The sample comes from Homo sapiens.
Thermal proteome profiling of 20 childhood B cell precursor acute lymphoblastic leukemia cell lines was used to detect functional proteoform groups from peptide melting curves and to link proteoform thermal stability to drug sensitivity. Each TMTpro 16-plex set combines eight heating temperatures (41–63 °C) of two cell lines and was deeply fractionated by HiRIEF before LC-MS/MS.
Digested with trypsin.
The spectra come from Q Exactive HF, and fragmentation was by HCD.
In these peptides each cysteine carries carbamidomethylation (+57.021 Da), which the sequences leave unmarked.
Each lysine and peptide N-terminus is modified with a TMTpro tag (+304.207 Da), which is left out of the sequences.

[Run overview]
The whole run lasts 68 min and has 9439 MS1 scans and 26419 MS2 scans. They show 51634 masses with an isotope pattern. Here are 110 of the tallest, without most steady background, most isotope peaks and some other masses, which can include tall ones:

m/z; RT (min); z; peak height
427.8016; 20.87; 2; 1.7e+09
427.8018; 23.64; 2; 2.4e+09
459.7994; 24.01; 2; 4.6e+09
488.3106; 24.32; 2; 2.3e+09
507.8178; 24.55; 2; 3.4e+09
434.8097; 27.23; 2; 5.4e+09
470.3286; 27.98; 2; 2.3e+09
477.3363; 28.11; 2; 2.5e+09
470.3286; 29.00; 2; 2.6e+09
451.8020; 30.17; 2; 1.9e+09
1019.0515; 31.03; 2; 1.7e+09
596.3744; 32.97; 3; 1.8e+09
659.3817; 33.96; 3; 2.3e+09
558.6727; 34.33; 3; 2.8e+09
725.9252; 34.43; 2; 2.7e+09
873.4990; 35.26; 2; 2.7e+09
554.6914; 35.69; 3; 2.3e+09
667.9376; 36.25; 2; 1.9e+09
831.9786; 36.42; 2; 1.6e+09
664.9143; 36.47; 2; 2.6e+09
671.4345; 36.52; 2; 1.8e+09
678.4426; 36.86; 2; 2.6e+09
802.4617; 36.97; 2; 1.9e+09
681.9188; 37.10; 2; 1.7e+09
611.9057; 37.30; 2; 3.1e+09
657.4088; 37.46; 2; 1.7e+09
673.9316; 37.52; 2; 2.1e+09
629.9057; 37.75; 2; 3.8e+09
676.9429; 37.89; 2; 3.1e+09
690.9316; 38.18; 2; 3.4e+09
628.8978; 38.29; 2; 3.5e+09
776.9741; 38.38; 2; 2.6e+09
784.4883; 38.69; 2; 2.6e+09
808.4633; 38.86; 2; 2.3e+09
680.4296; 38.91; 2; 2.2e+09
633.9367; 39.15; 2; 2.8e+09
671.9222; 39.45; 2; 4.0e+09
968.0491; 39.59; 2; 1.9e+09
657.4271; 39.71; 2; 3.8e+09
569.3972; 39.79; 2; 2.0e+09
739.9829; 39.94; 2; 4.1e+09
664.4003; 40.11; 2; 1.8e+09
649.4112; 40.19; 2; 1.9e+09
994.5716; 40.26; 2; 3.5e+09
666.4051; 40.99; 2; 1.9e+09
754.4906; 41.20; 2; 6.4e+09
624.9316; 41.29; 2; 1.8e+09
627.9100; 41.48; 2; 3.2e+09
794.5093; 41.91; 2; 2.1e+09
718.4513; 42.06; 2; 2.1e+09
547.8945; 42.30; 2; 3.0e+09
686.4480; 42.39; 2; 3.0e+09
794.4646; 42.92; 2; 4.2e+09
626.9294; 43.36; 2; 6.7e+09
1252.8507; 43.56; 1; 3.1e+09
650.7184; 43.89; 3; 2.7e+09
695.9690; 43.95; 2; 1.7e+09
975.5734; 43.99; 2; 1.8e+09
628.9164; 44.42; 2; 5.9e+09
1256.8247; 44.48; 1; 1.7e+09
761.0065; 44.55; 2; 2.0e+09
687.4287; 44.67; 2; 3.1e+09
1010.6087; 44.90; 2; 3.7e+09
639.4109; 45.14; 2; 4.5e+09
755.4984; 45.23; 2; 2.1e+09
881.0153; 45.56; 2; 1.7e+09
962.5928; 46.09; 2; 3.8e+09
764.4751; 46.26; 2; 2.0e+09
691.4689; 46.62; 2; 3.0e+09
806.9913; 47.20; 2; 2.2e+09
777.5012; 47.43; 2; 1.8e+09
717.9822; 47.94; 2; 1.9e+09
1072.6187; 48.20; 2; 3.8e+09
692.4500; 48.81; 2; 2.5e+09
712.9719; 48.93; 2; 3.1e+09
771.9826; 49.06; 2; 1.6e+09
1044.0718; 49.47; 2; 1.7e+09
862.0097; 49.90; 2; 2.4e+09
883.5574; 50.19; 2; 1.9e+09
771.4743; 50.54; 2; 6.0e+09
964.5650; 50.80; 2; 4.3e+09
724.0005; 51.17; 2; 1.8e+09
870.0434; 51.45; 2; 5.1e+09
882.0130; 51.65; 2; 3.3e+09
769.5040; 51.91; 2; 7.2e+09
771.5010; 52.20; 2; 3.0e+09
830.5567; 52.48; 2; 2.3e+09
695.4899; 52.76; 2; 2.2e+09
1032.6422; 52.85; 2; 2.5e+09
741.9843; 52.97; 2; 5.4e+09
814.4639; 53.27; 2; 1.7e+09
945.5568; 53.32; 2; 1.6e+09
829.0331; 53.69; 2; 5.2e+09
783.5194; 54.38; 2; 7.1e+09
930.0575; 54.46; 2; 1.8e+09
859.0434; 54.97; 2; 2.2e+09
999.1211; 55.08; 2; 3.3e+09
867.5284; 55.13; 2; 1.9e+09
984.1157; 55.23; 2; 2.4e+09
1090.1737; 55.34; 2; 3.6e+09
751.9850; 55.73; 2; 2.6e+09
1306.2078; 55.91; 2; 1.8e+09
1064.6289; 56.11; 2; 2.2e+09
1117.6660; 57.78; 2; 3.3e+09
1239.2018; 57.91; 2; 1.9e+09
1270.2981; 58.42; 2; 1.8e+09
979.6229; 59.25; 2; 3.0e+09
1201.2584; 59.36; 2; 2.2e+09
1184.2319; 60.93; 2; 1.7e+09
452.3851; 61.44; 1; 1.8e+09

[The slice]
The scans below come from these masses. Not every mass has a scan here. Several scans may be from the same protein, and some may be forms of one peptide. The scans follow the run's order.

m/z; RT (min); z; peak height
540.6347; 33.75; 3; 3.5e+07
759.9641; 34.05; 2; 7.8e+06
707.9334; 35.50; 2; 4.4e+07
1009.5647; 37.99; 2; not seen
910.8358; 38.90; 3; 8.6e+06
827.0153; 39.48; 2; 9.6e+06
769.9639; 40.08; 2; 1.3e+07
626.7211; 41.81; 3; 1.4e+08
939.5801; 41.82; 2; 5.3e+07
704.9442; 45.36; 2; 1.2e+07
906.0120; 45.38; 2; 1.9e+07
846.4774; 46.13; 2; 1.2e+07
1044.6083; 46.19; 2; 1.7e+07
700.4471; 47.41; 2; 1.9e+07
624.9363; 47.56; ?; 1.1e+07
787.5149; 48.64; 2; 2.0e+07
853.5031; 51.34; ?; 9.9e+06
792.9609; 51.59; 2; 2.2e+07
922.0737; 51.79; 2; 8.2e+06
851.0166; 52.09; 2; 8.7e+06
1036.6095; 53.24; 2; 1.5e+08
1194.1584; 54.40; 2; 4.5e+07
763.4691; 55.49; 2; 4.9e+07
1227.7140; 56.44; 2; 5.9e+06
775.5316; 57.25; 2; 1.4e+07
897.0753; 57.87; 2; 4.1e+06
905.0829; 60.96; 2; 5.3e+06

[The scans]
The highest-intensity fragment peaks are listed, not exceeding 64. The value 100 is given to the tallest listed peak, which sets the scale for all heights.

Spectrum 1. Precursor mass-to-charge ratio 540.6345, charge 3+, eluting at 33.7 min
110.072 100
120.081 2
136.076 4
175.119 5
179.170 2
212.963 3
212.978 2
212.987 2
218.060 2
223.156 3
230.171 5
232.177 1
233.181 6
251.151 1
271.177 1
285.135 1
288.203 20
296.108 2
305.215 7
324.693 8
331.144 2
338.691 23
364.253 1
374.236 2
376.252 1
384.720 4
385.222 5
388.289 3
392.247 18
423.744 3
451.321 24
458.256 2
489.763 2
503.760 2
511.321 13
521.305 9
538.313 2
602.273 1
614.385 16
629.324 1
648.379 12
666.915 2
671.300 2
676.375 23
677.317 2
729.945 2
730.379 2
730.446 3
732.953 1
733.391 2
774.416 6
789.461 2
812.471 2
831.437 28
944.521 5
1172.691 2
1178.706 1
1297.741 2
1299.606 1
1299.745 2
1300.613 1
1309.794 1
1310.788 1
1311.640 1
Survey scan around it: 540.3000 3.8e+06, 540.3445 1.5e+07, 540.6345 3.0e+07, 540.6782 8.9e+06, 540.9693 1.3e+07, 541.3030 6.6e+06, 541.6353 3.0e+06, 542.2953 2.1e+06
Interpretation: SFHIGCYK
Conf.: 0.99
Could also be: nothing close
Assignments: 451.321 y1 | 614.385 y2 | 774.416 y3 | 831.437 y4 | 944.521 y5 | 392.247 b1 | 676.375 b3 | 338.691 b3²⁺ | 789.461 b4 | 423.744 b5²⁺ | 503.760 b6²⁺ | 521.305 b2-H2O | 364.253 a1 | 511.321 a2 | 648.379 a3 | 218.060 GC internal | 223.156 HI-CO internal | 251.151 HI internal | 285.135 FH internal | 331.144 IGC internal | 110.072 immonium H | 120.081 immonium F | 136.076 immonium Y | 305.215 cleaved tag

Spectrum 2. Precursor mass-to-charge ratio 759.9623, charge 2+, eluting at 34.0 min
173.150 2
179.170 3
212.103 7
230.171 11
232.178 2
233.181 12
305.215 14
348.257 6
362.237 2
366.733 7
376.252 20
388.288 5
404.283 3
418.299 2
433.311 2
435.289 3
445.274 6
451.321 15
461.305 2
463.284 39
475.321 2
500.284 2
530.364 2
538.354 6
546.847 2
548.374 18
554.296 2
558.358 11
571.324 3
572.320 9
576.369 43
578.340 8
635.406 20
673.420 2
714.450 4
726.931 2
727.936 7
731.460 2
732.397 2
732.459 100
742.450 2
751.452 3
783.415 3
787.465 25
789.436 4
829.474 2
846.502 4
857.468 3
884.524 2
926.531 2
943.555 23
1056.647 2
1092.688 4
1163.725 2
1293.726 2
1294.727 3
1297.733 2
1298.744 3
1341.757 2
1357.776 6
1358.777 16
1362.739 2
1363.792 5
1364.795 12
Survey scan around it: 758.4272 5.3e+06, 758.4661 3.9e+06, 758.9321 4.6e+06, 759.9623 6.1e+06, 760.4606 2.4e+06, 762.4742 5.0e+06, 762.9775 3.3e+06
Interpretation: ASLPNPPSK
Conf.: 0.99
Could also be: nothing close
Assignments: 451.321 y1 | 538.354 y2 | 635.406 y3 | 732.459 y4 | 366.733 y4²⁺ | 846.502 y5 | 943.555 y6 | 1056.647 y7 | 376.252 b1 | 463.284 b2 | 576.369 b3 | 673.420 b4 | 787.465 b5 | 884.524 b6 | 433.311 y1-H2O | 714.450 y4-H2O | 829.474 y5-NH3 | 926.531 y6-NH3 | 445.274 b2-H2O | 558.358 b3-H2O | 348.257 a1 | 435.289 a2 | 548.374 a3 | 751.452 parent-NH3²⁺ | 212.103 PN internal | 305.215 cleaved tag

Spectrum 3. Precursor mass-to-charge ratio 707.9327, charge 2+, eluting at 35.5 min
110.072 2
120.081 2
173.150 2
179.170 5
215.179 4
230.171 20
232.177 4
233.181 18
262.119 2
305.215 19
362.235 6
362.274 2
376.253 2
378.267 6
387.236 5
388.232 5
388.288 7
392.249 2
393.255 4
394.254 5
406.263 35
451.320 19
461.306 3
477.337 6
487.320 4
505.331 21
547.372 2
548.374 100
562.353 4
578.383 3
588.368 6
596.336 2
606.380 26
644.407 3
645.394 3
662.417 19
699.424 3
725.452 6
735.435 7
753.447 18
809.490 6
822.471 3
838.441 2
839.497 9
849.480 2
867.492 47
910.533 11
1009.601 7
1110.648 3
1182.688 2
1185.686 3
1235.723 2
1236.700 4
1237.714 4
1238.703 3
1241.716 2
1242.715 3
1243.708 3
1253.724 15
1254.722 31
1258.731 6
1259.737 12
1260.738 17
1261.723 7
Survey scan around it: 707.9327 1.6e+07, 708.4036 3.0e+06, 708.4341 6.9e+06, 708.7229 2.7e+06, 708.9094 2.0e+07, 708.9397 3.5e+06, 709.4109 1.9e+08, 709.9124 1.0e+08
Interpretation: TVTFNPK
Conf.: 0.99
Could also be: nothing close
Assignments: 451.320 y1 | 548.374 y2 | 662.417 y3 | 809.490 y4 | 910.533 y5 | 1009.601 y6 | 406.263 b1 | 505.331 b2 | 606.380 b3 | 753.447 b4 | 867.492 b5 | 644.407 y3-H2O | 645.394 y3-NH3 | 487.320 b2-H2O | 588.368 b3-H2O | 735.435 b4-H2O | 849.480 b5-H2O | 378.267 a1 | 477.337 a2 | 578.383 a3 | 725.452 a4 | 839.497 a5 | 699.424 parent-NH3²⁺ | 262.119 FN internal | 120.081 immonium F | 305.215 cleaved tag

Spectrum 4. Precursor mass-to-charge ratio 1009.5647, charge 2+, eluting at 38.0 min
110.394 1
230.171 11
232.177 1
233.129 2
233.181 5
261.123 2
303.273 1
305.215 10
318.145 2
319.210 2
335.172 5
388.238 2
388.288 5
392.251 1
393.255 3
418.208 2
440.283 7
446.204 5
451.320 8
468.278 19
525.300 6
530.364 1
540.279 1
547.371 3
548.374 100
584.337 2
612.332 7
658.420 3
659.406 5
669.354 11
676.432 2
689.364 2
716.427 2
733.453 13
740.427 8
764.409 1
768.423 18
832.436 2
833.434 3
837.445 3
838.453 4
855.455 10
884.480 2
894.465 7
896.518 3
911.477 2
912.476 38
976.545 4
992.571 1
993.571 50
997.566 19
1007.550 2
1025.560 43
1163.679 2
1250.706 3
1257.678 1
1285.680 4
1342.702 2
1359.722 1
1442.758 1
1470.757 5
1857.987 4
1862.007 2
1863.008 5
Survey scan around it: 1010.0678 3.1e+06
Interpretation: YGSGVSGIPYGQPK
Conf.: 0.99
Could also be: nothing close
Assignments: 451.320 y1 | 548.374 y2 | 676.432 y3 | 733.453 y4 | 896.518 y5 | 993.571 y6 | 1163.679 y8 | 1250.706 y9 | 468.278 b1 | 525.300 b2 | 612.332 b3 | 669.354 b4 | 768.423 b5 | 855.455 b6 | 912.476 b7 | 1025.560 b8 | 1285.680 b10 | 1342.702 b11 | 1470.757 b12 | 530.364 y2-H2O | 658.420 y3-H2O | 659.406 y3-NH3 | 716.427 y4-NH3 | 976.545 y6-NH3 | 837.445 b6-H2O | 894.465 b7-H2O | 1007.550 b8-H2O | 440.283 a1 | 584.337 a3 | 740.427 a5 | 884.480 a7 | 997.566 a8 | 1257.678 a10 | 1442.758 a12 | 233.129 PY-CO internal | 261.123 PY internal | 318.145 PYG internal | 446.204 PYGQ internal | 305.215 cleaved tag

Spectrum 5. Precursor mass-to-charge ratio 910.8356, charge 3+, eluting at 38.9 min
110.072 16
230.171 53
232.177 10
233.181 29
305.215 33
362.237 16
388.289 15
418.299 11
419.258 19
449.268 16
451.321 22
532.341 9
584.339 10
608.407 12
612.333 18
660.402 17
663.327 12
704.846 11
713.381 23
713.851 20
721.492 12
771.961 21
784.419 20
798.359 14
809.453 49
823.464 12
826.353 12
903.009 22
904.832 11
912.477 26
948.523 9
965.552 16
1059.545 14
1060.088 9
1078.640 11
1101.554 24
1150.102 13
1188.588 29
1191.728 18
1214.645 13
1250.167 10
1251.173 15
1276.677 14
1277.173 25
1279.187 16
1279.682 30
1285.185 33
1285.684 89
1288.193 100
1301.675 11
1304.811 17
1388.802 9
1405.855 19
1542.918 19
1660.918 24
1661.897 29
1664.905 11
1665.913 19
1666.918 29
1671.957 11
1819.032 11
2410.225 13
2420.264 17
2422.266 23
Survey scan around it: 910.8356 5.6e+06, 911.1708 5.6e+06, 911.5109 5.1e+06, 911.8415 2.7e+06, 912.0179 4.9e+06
Interpretation: GSYTAQFEHTILLRPTCK
Conf.: 0.99
Could also be: nothing close
Assignments: 451.321 y1 | 809.453 y4 | 965.552 y5 | 1078.640 y6 | 1191.728 y7 | 1304.811 y8 | 1405.855 y9 | 1542.918 y10 | 771.961 y10²⁺ | 1671.957 y11 | 1819.032 y12 | 1060.088 y15²⁺ | 362.237 b1 | 449.268 b2 | 612.333 b3 | 713.381 b4 | 784.419 b5 | 912.477 b6 | 1059.545 b7 | 1188.588 b8 | 663.327 b9²⁺ | 713.851 b10²⁺ | 948.523 y5-NH3 | 704.846 b10-H2O²⁺ | 584.339 a3 | 904.832 parent-H2O³⁺ | 110.072 immonium H | 305.215 cleaved tag

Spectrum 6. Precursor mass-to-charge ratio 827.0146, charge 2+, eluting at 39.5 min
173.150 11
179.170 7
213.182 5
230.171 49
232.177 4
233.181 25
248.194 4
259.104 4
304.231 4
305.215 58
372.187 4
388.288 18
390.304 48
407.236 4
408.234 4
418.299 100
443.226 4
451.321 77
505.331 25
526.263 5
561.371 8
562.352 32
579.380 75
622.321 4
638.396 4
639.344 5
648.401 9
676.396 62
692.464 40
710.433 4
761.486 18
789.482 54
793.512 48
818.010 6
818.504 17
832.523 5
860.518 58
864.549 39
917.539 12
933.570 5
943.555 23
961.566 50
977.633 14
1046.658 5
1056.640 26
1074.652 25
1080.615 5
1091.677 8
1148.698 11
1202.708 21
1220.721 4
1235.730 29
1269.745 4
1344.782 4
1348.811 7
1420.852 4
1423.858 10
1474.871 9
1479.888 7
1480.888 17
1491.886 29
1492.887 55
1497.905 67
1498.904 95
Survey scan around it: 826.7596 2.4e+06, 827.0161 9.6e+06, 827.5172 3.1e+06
Interpretation: ISGNLATIQK
Conf.: 0.99
Could also be: nothing close
Assignments: 451.321 y1 | 579.380 y2 | 692.464 y3 | 793.512 y4 | 864.549 y5 | 977.633 y6 | 1091.677 y7 | 1148.698 y8 | 1235.730 y9 | 418.299 b1 | 505.331 b2 | 562.352 b3 | 676.396 b4 | 789.482 b5 | 860.518 b6 | 961.566 b7 | 1074.652 b8 | 1202.708 b9 | 561.371 y2-H2O | 943.555 b7-H2O | 1056.640 b8-H2O | 390.304 a1 | 648.401 a4 | 761.486 a5 | 832.523 a6 | 933.570 a7 | 1046.658 a8 | 818.010 parent-H2O²⁺ | 818.504 parent-NH3²⁺ | 259.104 SGN internal | 372.187 SGNL internal | 305.215 cleaved tag

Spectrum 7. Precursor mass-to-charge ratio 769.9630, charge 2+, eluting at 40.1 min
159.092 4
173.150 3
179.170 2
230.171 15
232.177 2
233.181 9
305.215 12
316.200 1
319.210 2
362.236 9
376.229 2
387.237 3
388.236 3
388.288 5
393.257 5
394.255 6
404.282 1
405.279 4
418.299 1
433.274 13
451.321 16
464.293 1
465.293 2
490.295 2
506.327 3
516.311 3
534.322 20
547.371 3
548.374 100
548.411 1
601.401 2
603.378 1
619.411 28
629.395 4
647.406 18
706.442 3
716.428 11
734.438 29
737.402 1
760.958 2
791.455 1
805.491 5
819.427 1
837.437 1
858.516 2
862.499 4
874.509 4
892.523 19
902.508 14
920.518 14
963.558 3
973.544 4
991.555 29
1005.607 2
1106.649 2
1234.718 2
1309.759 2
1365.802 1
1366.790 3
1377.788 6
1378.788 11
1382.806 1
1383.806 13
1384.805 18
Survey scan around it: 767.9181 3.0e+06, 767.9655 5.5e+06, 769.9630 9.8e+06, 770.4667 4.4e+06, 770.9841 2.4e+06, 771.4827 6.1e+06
Interpretation: GATLSWAPK
Conf.: 0.99
Could also be: nothing close
Assignments: 451.321 y1 | 548.374 y2 | 619.411 y3 | 805.491 y4 | 892.523 y5 | 1005.607 y6 | 1106.649 y7 | 362.236 b1 | 433.274 b2 | 534.322 b3 | 647.406 b4 | 734.438 b5 | 920.518 b6 | 991.555 b7 | 601.401 y3-H2O | 874.509 y5-H2O | 516.311 b3-H2O | 629.395 b4-H2O | 716.428 b5-H2O | 902.508 b6-H2O | 973.544 b7-H2O | 405.279 a2 | 506.327 a3 | 706.442 a5 | 963.558 a7 | 760.958 parent-H2O²⁺ | 159.092 immonium W | 305.215 cleaved tag

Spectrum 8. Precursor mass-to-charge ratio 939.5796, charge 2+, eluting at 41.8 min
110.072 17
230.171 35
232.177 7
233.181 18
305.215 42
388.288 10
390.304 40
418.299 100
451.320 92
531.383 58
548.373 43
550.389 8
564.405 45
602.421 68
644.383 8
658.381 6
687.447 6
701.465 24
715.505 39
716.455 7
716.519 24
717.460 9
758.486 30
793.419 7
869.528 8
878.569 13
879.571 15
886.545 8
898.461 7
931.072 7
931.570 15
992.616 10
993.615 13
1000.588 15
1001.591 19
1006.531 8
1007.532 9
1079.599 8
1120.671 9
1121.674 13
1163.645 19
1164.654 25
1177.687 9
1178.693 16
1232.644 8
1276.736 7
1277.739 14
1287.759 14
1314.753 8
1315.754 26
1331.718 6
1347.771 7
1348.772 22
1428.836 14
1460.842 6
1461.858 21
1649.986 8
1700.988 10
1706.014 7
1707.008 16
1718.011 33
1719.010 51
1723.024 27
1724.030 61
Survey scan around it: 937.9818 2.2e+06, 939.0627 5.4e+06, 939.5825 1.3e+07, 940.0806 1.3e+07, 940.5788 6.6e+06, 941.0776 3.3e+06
Interpretation: LLALYNQGHIK
Conf.: 0.99
Could also be: nothing close
Assignments: 451.320 y1 | 564.405 y2 | 701.465 y3 | 758.486 y4 | 886.545 y5 | 1000.588 y6 | 1163.645 y7 | 1276.736 y8 | 1347.771 y9 | 418.299 b1 | 531.383 b2 | 602.421 b3 | 715.505 b4 | 878.569 b5 | 992.616 b6 | 1120.671 b7 | 1177.687 b8 | 1314.753 b9 | 390.304 a1 | 931.072 parent-NH3²⁺ | 110.072 immonium H | 305.215 cleaved tag | 879.571 b5 13C | 1001.591 y6 13C | 1121.674 b7 13C | 1164.654 y7 13C

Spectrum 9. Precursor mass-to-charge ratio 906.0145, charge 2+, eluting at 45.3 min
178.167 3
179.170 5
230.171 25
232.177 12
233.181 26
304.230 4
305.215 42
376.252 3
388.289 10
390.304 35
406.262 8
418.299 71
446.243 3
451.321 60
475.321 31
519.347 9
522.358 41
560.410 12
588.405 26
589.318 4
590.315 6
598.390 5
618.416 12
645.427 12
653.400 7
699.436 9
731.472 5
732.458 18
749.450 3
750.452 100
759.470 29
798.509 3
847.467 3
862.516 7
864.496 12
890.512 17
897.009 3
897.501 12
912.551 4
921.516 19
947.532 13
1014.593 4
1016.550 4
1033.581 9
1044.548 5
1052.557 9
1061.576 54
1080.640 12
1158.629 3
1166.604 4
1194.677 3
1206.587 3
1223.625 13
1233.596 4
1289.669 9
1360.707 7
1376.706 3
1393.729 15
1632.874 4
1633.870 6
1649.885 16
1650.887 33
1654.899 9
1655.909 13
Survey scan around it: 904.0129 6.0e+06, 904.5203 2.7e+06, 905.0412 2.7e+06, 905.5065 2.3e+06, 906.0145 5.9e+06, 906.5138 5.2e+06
Interpretation: IGLGNMGNPMAK
Conf.: 0.99
Could also be: nothing close
Assignments: 451.321 y1 | 522.358 y2 | 653.400 y3 | 750.452 y4 | 864.496 y5 | 921.516 y6 | 1052.557 y7 | 1166.604 y8 | 1223.625 y9 | 1393.729 y11 | 418.299 b1 | 475.321 b2 | 588.405 b3 | 645.427 b4 | 759.470 b5 | 890.512 b6 | 947.532 b7 | 1061.576 b8 | 1158.629 b9 | 1289.669 b10 | 1360.707 b11 | 847.467 y5-NH3 | 1206.587 y9-NH3 | 1376.706 y11-NH3 | 1044.548 b8-NH3 | 390.304 a1 | 560.410 a3 | 731.472 a5 | 862.516 a6 | 1033.581 a8 | 897.009 parent-H2O²⁺ | 897.501 parent-NH3²⁺ | 305.215 cleaved tag

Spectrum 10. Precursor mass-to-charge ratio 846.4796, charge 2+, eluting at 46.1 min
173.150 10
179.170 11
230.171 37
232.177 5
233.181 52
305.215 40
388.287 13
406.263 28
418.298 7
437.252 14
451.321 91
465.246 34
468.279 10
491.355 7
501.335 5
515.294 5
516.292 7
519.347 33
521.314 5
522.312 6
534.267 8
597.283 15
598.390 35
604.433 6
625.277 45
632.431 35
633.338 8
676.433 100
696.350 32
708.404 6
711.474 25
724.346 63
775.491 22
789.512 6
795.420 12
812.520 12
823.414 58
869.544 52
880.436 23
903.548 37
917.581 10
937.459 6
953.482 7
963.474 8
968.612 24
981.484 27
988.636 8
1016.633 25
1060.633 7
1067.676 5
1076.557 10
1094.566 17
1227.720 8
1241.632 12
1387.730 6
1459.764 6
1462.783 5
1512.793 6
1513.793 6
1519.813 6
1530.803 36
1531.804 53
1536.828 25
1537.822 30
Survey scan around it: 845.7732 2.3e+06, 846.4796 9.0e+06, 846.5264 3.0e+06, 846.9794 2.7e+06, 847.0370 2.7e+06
Interpretation: CCVVGTLFK
Conf.: 0.99
Could also be: nothing close
Assignments: 451.321 y1 | 598.390 y2 | 711.474 y3 | 812.520 y4 | 869.544 y5 | 968.612 y6 | 1067.676 y7 | 1227.720 y8 | 465.246 b1 | 625.277 b2 | 724.346 b3 | 823.414 b4 | 880.436 b5 | 981.484 b6 | 1094.566 b7 | 1241.632 b8 | 963.474 b6-H2O | 1076.557 b7-H2O | 437.252 a1 | 597.283 a2 | 696.350 a3 | 795.420 a4 | 953.482 a6 | 305.215 cleaved tag

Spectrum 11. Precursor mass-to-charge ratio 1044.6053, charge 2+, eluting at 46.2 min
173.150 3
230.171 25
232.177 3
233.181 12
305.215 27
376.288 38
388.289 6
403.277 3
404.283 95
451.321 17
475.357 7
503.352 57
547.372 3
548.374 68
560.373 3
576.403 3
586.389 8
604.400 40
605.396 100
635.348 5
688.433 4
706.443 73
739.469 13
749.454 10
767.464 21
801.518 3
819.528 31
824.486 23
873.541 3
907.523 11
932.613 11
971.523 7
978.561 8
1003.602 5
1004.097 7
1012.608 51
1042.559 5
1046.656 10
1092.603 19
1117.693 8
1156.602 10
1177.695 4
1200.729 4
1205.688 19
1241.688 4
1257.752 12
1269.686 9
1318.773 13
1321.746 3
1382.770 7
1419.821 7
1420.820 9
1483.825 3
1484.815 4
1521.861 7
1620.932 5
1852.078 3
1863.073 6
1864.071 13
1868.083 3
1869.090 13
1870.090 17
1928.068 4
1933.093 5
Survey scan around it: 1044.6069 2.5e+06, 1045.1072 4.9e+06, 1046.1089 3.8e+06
Interpretation: VVTYGM(+15.99)ANLLTGPK
Conf.: 0.99
Could also be: nothing close
Assignments: 451.321 y1 | 548.374 y2 | 605.396 y3 | 706.443 y4 | 819.528 y5 | 932.613 y6 | 1046.656 y7 | 1117.693 y8 | 1321.746 y10 | 1484.815 y11 | 404.283 b1 | 503.352 b2 | 604.400 b3 | 767.464 b4 | 824.486 b5 | 971.523 b6 | 1042.559 b7 | 1156.602 b8 | 1269.686 b9 | 1382.770 b10 | 1483.825 b11 | 688.433 y4-H2O | 801.518 y5-H2O | 1200.729 y9-CH4SO | 1257.752 y10-CH4SO | 1420.820 y11-CH4SO | 1521.861 y12-CH4SO | 1620.932 y13-CH4SO | 586.389 b3-H2O | 749.454 b4-H2O | 907.523 b6-CH4SO | 978.561 b7-CH4SO | 1092.603 b8-CH4SO | 1205.688 b9-CH4SO | 1318.773 b10-CH4SO | 1419.821 b11-CH4SO | 376.288 a1 | 475.357 a2 | 576.403 a3 | 739.469 a4 | 1241.688 a9 | 1012.608 parent-CH4SO²⁺ | 305.215 cleaved tag

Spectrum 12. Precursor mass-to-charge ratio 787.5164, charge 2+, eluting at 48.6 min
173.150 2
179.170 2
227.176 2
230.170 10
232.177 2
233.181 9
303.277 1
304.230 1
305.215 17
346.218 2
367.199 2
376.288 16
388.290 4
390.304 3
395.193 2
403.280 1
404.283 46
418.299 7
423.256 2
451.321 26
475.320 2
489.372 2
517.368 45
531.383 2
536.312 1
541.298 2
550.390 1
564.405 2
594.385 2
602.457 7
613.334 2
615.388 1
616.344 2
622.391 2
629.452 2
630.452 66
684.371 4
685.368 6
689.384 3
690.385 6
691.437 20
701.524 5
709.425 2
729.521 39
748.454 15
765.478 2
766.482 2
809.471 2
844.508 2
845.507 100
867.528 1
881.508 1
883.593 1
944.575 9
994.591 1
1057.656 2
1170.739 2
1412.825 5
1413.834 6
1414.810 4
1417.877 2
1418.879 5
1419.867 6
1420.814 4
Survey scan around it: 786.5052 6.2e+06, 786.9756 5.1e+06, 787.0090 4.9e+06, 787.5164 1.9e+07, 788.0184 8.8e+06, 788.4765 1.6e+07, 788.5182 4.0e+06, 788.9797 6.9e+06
Interpretation: VLLVPGPE(+14.02)K
Conf.: 0.90
Could also be: nothing close
Assignments: 451.321 y1 | 594.385 y2 | 691.437 y3 | 748.454 y4 | 845.507 y5 | 423.256 y5²⁺ | 944.575 y6 | 1057.656 y7 | 1170.739 y8 | 404.283 b1 | 517.368 b2 | 630.452 b3 | 729.521 b4 | 883.593 b6 | 376.288 a1 | 489.372 a2 | 602.457 a3 | 701.524 a4 | 227.176 LL internal | 395.193 PGPE(+14.02) internal | 305.215 cleaved tag

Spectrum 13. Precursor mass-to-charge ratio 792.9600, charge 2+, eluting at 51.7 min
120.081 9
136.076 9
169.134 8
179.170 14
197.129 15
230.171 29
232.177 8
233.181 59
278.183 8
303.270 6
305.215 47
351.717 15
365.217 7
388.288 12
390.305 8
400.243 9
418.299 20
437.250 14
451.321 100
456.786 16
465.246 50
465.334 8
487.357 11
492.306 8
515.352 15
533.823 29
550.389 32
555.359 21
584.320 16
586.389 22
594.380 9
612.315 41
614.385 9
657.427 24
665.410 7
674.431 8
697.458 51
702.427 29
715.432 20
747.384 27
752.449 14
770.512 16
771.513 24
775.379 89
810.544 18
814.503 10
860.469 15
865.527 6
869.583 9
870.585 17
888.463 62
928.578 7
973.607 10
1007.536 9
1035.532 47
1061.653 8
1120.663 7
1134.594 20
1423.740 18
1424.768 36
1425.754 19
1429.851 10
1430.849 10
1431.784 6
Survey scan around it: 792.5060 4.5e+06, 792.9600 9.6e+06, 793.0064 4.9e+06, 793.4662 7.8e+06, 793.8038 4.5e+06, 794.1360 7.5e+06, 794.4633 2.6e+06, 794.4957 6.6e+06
Interpretation: CFYIFVK
Conf.: 0.99
Could also be: nothing close
Assignments: 451.321 y1 | 550.389 y2 | 697.458 y3 | 810.544 y4 | 973.607 y5 | 465.246 b1 | 612.315 b2 | 775.379 b3 | 888.463 b4 | 1035.532 b5 | 1134.594 b6 | 437.250 a1 | 584.320 a2 | 747.384 a3 | 860.469 a4 | 1007.536 a5 | 120.081 immonium F | 136.076 immonium Y | 305.215 cleaved tag

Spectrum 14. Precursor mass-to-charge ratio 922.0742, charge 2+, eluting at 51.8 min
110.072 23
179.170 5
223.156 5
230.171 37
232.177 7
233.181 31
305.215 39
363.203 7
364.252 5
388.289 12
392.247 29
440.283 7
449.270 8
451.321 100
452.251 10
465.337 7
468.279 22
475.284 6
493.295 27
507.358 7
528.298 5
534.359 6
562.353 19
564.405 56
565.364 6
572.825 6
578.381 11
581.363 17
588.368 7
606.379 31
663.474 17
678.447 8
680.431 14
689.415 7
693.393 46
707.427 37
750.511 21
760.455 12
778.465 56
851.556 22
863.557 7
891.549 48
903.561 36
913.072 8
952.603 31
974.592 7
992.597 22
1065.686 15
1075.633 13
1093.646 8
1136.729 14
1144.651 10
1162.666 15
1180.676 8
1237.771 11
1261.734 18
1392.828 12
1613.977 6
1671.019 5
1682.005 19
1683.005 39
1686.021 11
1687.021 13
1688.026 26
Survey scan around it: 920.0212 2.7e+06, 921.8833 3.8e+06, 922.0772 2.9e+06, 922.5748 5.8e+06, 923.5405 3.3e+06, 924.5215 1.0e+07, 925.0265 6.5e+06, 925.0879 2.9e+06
Interpretation: STLTALTTSVLK
Conf.: 0.99
Could also be: nothing close
Assignments: 451.321 y1 | 564.405 y2 | 663.474 y3 | 750.511 y4 | 851.556 y5 | 952.603 y6 | 1065.686 y7 | 1136.729 y8 | 1237.771 y9 | 392.247 b1 | 493.295 b2 | 606.379 b3 | 707.427 b4 | 778.465 b5 | 891.549 b6 | 992.597 b7 | 1093.646 b8 | 1180.676 b9 | 1392.828 b11 | 475.284 b2-H2O | 588.368 b3-H2O | 689.415 b4-H2O | 760.455 b5-H2O | 974.592 b7-H2O | 1075.633 b8-H2O | 1162.666 b9-H2O | 1261.734 b10-H2O | 364.252 a1 | 578.381 a3 | 863.557 a6 | 913.072 parent-H2O²⁺ | 305.215 cleaved tag

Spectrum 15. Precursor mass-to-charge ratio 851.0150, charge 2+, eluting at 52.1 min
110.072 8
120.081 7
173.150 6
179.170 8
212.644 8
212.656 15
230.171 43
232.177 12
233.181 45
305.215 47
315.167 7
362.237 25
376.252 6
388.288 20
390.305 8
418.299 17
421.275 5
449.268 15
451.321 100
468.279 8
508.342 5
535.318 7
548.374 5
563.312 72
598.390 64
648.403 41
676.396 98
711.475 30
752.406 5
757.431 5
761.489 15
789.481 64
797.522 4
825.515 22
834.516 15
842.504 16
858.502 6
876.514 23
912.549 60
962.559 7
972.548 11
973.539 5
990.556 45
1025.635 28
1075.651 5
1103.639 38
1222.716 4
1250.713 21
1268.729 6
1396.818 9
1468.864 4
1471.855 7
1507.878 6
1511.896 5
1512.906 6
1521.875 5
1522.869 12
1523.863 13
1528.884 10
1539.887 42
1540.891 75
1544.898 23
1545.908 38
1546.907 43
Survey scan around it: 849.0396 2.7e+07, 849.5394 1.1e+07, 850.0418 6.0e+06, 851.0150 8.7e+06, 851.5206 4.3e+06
Interpretation: GSNIISNLFK
Conf.: 0.99
Could also be: nothing close
Assignments: 451.321 y1 | 598.390 y2 | 711.475 y3 | 825.515 y4 | 912.549 y5 | 1025.635 y6 | 362.237 b1 | 449.268 b2 | 563.312 b3 | 676.396 b4 | 789.481 b5 | 876.514 b6 | 990.556 b7 | 1103.639 b8 | 1250.713 b9 | 858.502 b6-H2O | 972.548 b7-H2O | 973.539 b7-NH3 | 421.275 a2 | 535.318 a3 | 648.403 a4 | 761.489 a5 | 962.559 a7 | 1075.651 a8 | 1222.716 a9 | 842.504 parent-NH3²⁺ | 315.167 SNI internal | 120.081 immonium F | 305.215 cleaved tag

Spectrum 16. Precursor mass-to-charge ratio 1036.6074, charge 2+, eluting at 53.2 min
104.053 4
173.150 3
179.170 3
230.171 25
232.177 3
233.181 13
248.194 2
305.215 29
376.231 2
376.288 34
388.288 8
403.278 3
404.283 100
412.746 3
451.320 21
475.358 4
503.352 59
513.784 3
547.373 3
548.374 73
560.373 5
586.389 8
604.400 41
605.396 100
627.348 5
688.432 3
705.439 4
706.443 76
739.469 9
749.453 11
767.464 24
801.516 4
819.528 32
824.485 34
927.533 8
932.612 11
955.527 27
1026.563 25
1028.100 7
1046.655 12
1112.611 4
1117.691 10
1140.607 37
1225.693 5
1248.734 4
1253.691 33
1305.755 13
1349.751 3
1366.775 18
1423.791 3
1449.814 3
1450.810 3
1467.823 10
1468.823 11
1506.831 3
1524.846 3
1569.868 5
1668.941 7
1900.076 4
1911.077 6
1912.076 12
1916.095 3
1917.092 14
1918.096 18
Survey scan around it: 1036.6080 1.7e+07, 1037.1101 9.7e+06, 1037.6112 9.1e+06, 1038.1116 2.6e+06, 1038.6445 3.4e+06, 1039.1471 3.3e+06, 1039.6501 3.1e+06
Relative to scan 11, the neutral mass is about 16.00 Da lighter. Recurring here: scan 11's y1, y2, y3, y4, y5, y6, y7 and y8. Moved by the same mass: scan 11's b6 to 955.527, b7 to 1026.563, b8 to 1140.607, b9 to 1253.691, b10 to 1366.775.
Interpretation: VVTYGMANLLTGPK
Conf.: 0.99
Could also be: nothing close
Assignments: 451.320 y1 | 548.374 y2 | 605.396 y3 | 706.443 y4 | 819.528 y5 | 932.612 y6 | 1046.655 y7 | 1117.691 y8 | 1248.734 y9 | 1305.755 y10 | 1468.823 y11 | 1569.868 y12 | 1668.941 y13 | 404.283 b1 | 503.352 b2 | 604.400 b3 | 767.464 b4 | 824.485 b5 | 955.527 b6 | 1026.563 b7 | 1140.607 b8 | 1253.691 b9 | 1366.775 b10 | 1467.823 b11 | 1524.846 b12 | 688.432 y4-H2O | 801.516 y5-H2O | 586.389 b3-H2O | 749.453 b4-H2O | 1349.751 b10-NH3 | 1449.814 b11-H2O | 1450.810 b11-NH3 | 1506.831 b12-H2O | 376.288 a1 | 475.358 a2 | 739.469 a4 | 927.533 a6 | 1112.611 a8 | 1225.693 a9 | 1028.100 parent-NH3²⁺ | 104.053 immonium M | 305.215 cleaved tag

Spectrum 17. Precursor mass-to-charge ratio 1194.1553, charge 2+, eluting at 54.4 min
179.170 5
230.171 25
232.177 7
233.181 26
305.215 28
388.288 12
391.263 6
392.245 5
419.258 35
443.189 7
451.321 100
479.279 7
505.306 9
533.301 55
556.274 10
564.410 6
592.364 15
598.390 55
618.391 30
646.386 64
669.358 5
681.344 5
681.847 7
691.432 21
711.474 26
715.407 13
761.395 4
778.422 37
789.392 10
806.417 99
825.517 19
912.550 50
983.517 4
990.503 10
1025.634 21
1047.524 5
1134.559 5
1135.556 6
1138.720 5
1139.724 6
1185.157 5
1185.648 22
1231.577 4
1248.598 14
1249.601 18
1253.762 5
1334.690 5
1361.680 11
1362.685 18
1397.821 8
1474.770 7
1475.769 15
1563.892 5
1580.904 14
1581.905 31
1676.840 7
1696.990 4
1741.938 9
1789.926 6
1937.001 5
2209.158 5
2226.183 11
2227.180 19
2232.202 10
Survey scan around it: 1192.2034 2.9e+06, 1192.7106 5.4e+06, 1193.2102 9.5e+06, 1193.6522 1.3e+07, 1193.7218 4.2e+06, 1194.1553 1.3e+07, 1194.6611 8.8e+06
Relative to scan 15, this peptide measures about 686.28 Da heavier. Recurring here: scan 15's y1, y2, y3, y4, y5 and y6. Moved by the same mass: that scan's b4 to 1362.685 (b10 here), b5 to 1475.769 (b11 here), b7 to 1676.840 (b13 here), b8 to 1789.926 (b14 here), b9 to 1937.001 (b15 here).
Interpretation: NNLCPSGSN(+0.98)IISNLFK
Conf.: 0.75
Could also be: NNLCPSGSNIISNLFK isolated at M+1 0.20
Assignments, taking the likeliest candidate: 451.321 y1 | 598.390 y2 | 711.474 y3 | 825.517 y4 | 912.550 y5 | 1025.634 y6 | 1138.720 y7 | 1253.762 y8 | 1581.905 y12 | 1741.938 y13 | 419.258 b1 | 533.301 b2 | 646.386 b3 | 806.417 b4 | 990.503 b6 | 1047.524 b7 | 1134.559 b8 | 1362.685 b10 | 1475.769 b11 | 1676.840 b13 | 1789.926 b14 | 1937.001 b15 | 1563.892 y12-H2O | 789.392 b4-NH3 | 1231.577 b9-H2O | 391.263 a1 | 505.306 a2 | 618.391 a3 | 778.422 a4 | 1185.157 parent-H2O²⁺ | 1185.648 parent-NH3²⁺ | 305.215 cleaved tag | 1135.556 b8 13C | 1139.724 y7 13C

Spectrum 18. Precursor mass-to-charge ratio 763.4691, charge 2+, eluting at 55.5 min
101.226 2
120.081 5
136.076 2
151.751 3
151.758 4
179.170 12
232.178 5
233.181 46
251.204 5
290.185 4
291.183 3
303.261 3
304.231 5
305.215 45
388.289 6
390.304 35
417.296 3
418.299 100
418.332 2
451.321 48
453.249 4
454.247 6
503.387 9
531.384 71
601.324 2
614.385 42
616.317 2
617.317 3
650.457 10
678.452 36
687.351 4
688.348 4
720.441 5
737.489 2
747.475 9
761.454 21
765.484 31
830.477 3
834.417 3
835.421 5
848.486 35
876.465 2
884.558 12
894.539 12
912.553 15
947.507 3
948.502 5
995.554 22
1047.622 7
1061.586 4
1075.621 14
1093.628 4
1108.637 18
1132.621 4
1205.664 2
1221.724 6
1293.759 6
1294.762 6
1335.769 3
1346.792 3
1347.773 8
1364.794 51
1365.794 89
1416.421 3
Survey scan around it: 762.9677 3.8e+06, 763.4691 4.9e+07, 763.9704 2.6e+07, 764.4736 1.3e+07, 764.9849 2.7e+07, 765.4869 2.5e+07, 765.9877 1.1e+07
Interpretation: LLFSFYK
Conf.: 0.99
Could also be: nothing close
Assignments: 451.321 y1 | 614.385 y2 | 761.454 y3 | 848.486 y4 | 995.554 y5 | 1108.637 y6 | 418.299 b1 | 531.384 b2 | 678.452 b3 | 765.484 b4 | 912.553 b5 | 1075.621 b6 | 830.477 y4-H2O | 747.475 b4-H2O | 894.539 b5-H2O | 390.304 a1 | 503.387 a2 | 650.457 a3 | 737.489 a4 | 884.558 a5 | 1047.622 a6 | 120.081 immonium F | 136.076 immonium Y | 305.215 cleaved tag

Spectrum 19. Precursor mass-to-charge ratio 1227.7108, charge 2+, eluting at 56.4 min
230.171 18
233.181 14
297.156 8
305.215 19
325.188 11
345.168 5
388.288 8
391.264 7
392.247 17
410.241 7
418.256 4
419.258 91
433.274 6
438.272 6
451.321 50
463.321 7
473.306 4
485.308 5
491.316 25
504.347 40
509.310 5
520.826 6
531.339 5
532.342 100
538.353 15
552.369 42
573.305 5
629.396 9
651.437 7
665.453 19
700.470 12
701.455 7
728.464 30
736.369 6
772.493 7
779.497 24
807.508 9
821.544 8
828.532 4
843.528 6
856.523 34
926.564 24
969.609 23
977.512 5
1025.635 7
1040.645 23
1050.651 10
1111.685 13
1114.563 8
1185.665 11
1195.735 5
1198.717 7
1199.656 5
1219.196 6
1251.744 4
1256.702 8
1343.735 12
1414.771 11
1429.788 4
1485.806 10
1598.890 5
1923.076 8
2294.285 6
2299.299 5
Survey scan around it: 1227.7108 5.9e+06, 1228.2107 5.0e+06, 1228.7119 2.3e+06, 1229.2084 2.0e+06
Interpretation: NLPVQLAASACVFNLTK
Conf.: 0.99
Could also be: nothing close
Assignments: 451.321 y1 | 552.369 y2 | 665.453 y3 | 779.497 y4 | 926.564 y5 | 1025.635 y6 | 1185.665 y7 | 1256.702 y8 | 1343.735 y9 | 1414.771 y10 | 1485.806 y11 | 1598.890 y12 | 1923.076 y15 | 419.258 b1 | 532.342 b2 | 629.396 b3 | 728.464 b4 | 856.523 b5 | 969.609 b6 | 1040.645 b7 | 1111.685 b8 | 1198.717 b9 | 1429.788 b11 | 1251.744 b10-H2O | 391.264 a1 | 504.347 a2 | 700.470 a4 | 828.532 a5 | 1219.196 parent-NH3²⁺ | 325.188 PVQ internal | 438.272 LPVQ internal | 509.310 PVQLA internal | 305.215 cleaved tag

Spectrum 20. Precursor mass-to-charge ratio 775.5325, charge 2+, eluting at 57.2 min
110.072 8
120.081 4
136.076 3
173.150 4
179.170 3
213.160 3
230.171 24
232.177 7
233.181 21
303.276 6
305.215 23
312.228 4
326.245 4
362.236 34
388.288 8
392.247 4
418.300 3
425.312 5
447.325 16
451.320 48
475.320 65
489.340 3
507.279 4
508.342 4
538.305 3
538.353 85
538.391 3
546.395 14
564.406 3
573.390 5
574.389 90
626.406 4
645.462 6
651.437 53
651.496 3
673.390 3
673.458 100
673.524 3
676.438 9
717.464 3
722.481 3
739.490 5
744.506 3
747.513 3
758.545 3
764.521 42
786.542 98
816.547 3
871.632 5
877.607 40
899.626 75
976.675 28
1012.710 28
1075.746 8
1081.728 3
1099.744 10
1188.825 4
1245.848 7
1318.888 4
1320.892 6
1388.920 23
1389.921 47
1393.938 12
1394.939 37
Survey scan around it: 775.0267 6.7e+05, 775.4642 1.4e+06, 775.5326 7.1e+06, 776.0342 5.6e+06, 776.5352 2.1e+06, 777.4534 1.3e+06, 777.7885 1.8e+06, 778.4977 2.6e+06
Interpretation: GLVVLLISK
Conf.: 0.99
Could also be: nothing close
Assignments: 451.320 y1 | 538.353 y2 | 651.437 y3 | 764.521 y4 | 877.607 y5 | 976.675 y6 | 1075.746 y7 | 1188.825 y8 | 362.236 b1 | 475.320 b2 | 574.389 b3 | 673.458 b4 | 786.542 b5 | 899.626 b6 | 1012.710 b7 | 1099.744 b8 | 1081.728 b8-H2O | 447.325 a2 | 546.395 a3 | 645.462 a4 | 758.545 a5 | 871.632 a6 | 213.160 LV internal | 312.228 LVV internal | 326.245 VLL internal | 425.312 LVVL internal | 305.215 cleaved tag

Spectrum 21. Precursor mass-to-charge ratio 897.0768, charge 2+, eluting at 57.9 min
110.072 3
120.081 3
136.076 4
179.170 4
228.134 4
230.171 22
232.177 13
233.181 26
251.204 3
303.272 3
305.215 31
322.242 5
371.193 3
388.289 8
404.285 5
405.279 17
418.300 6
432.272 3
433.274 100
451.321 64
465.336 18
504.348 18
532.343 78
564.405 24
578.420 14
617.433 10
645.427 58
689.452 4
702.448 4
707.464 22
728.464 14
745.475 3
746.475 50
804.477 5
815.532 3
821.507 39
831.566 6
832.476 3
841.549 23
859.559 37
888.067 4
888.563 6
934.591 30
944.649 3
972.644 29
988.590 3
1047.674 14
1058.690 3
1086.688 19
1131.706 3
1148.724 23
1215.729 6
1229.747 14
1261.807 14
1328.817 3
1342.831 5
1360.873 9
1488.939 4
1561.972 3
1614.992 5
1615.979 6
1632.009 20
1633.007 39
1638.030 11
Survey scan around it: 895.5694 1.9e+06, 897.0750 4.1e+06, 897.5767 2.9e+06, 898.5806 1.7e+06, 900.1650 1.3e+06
Interpretation: QVITLLNE(+14.02)LK
Conf.: 0.90
Could also be: nothing close
Assignments: 451.321 y1 | 564.405 y2 | 707.464 y3 | 821.507 y4 | 934.591 y5 | 1047.674 y6 | 1148.724 y7 | 1261.807 y8 | 1360.873 y9 | 433.274 b1 | 532.343 b2 | 645.427 b3 | 746.475 b4 | 859.559 b5 | 972.644 b6 | 1086.688 b7 | 1229.747 b8 | 1342.831 b9 | 689.452 y3-H2O | 804.477 y4-NH3 | 1131.706 y7-NH3 | 728.464 b4-H2O | 841.549 b5-H2O | 405.279 a1 | 504.348 a2 | 617.433 a3 | 831.566 a5 | 944.649 a6 | 1058.690 a7 | 888.067 parent-H2O²⁺ | 888.563 parent-NH3²⁺ | 228.134 LN internal | 371.193 LNE(+14.02) internal | 305.215 cleaved tag

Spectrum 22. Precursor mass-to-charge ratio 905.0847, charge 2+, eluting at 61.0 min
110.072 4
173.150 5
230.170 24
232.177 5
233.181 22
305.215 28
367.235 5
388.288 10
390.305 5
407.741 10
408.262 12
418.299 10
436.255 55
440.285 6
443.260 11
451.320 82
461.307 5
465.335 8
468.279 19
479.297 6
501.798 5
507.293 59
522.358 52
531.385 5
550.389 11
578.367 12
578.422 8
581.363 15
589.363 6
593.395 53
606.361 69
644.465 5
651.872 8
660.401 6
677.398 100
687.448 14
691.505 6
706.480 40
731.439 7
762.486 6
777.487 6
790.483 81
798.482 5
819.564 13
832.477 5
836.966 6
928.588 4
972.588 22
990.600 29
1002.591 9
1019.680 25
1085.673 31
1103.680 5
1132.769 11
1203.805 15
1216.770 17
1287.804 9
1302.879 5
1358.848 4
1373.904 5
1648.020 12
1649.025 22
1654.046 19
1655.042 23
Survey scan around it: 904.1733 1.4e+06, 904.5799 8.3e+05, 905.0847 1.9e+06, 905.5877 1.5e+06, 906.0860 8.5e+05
Interpretation: MAVAIISILAAK
Conf.: 0.99
Could also be: nothing close
Assignments: 451.320 y1 | 522.358 y2 | 593.395 y3 | 706.480 y4 | 819.564 y5 | 1019.680 y7 | 1132.769 y8 | 1203.805 y9 | 1302.879 y10 | 1373.904 y11 | 436.255 b1 | 507.293 b2 | 606.361 b3 | 677.398 b4 | 790.483 b5 | 990.600 b7 | 1103.680 b8 | 1216.770 b9 | 1287.804 b10 | 1358.848 b11 | 972.588 b7-H2O | 1085.673 b8-H2O | 408.262 a1 | 479.297 a2 | 578.367 a3 | 762.486 a5 | 305.215 cleaved tag

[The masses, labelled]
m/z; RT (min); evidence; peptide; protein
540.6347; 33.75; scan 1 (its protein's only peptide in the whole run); SFHIGCYK; TRIP6 (rests on one peptide)
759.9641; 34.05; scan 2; ASLPNPPSK; RNASEH2B
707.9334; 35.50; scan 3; TVTFNPK; METAP2
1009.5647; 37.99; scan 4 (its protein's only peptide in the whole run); YGSGVSGIPYGQPK; NEU1 (rests on one peptide)
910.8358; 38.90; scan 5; GSYTAQFEHTILLRPTCK; METAP2
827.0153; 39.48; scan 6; ISGNLATIQK; ARHGAP27
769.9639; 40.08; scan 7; GATLSWAPK; ARHGAP27
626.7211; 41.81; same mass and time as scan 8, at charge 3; LLALYNQGHIK; VAT1
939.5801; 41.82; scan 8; LLALYNQGHIK; VAT1
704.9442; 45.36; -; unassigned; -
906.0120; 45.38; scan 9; IGLGNMGNPMAK; HIBADH
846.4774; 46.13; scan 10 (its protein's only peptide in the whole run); CCVVGTLFK; POLD2 (rests on one peptide)
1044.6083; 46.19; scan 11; VVTYGM(+15.99)ANLLTGPK; VAT1
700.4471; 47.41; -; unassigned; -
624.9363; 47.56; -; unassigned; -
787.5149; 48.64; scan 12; VLLVPGPE(+14.02)K; VAT1
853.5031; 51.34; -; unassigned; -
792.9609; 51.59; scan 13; CFYIFVK; SLFN11 (or a close relative)
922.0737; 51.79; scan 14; STLTALTTSVLK; CD81
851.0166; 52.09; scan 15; GSNIISNLFK; CD81
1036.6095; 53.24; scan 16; VVTYGMANLLTGPK; VAT1
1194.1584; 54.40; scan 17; NNLCPSGSN(+0.98)IISNLFK (uncertain); CD81
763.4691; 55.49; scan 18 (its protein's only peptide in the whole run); LLFSFYK; FCRLA (rests on one peptide)
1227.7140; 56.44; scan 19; NLPVQLAASACVFNLTK; ZYG11B
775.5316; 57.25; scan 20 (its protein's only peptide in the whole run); GLVVLLISK; PDSS2 (rests on one peptide)
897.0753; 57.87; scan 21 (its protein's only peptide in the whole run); QVITLLNE(+14.02)LK; ACAA1 (rests on one peptide)
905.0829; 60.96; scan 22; MAVAIISILAAK; ZYG11B

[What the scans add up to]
- Scans 3 and 5: 2 peptides of Methionine aminopeptidase 2 (METAP2, P50579). These scans cover residues 266-272 and 452-469 of its 478 residues.
- Scans 6 and 7: 2 peptides of Rho GTPase-activating protein 27 (ARHGAP27, Q6ZUM4). These scans cover residues 563-571 and 734-743 of its 889 residues.
- Scans 8, 11, 12 and 16: 3 peptides of Synaptic vesicle membrane protein VAT-1 homolog (VAT1, Q99536). These scans cover residues 282-295, 345-355 and 383-391 of its 393 residues.
- Scans 14, 15 and 17: 3 peptides of CD81 antigen (CD81, P60033). These scans cover residues 160-187 of its 236 residues.
- Scans 19 and 22: 2 peptides of Protein zyg-11 homolog B (ZYG11B, Q9C0D3). These scans cover residues 376-392 and 467-478 of its 744 residues.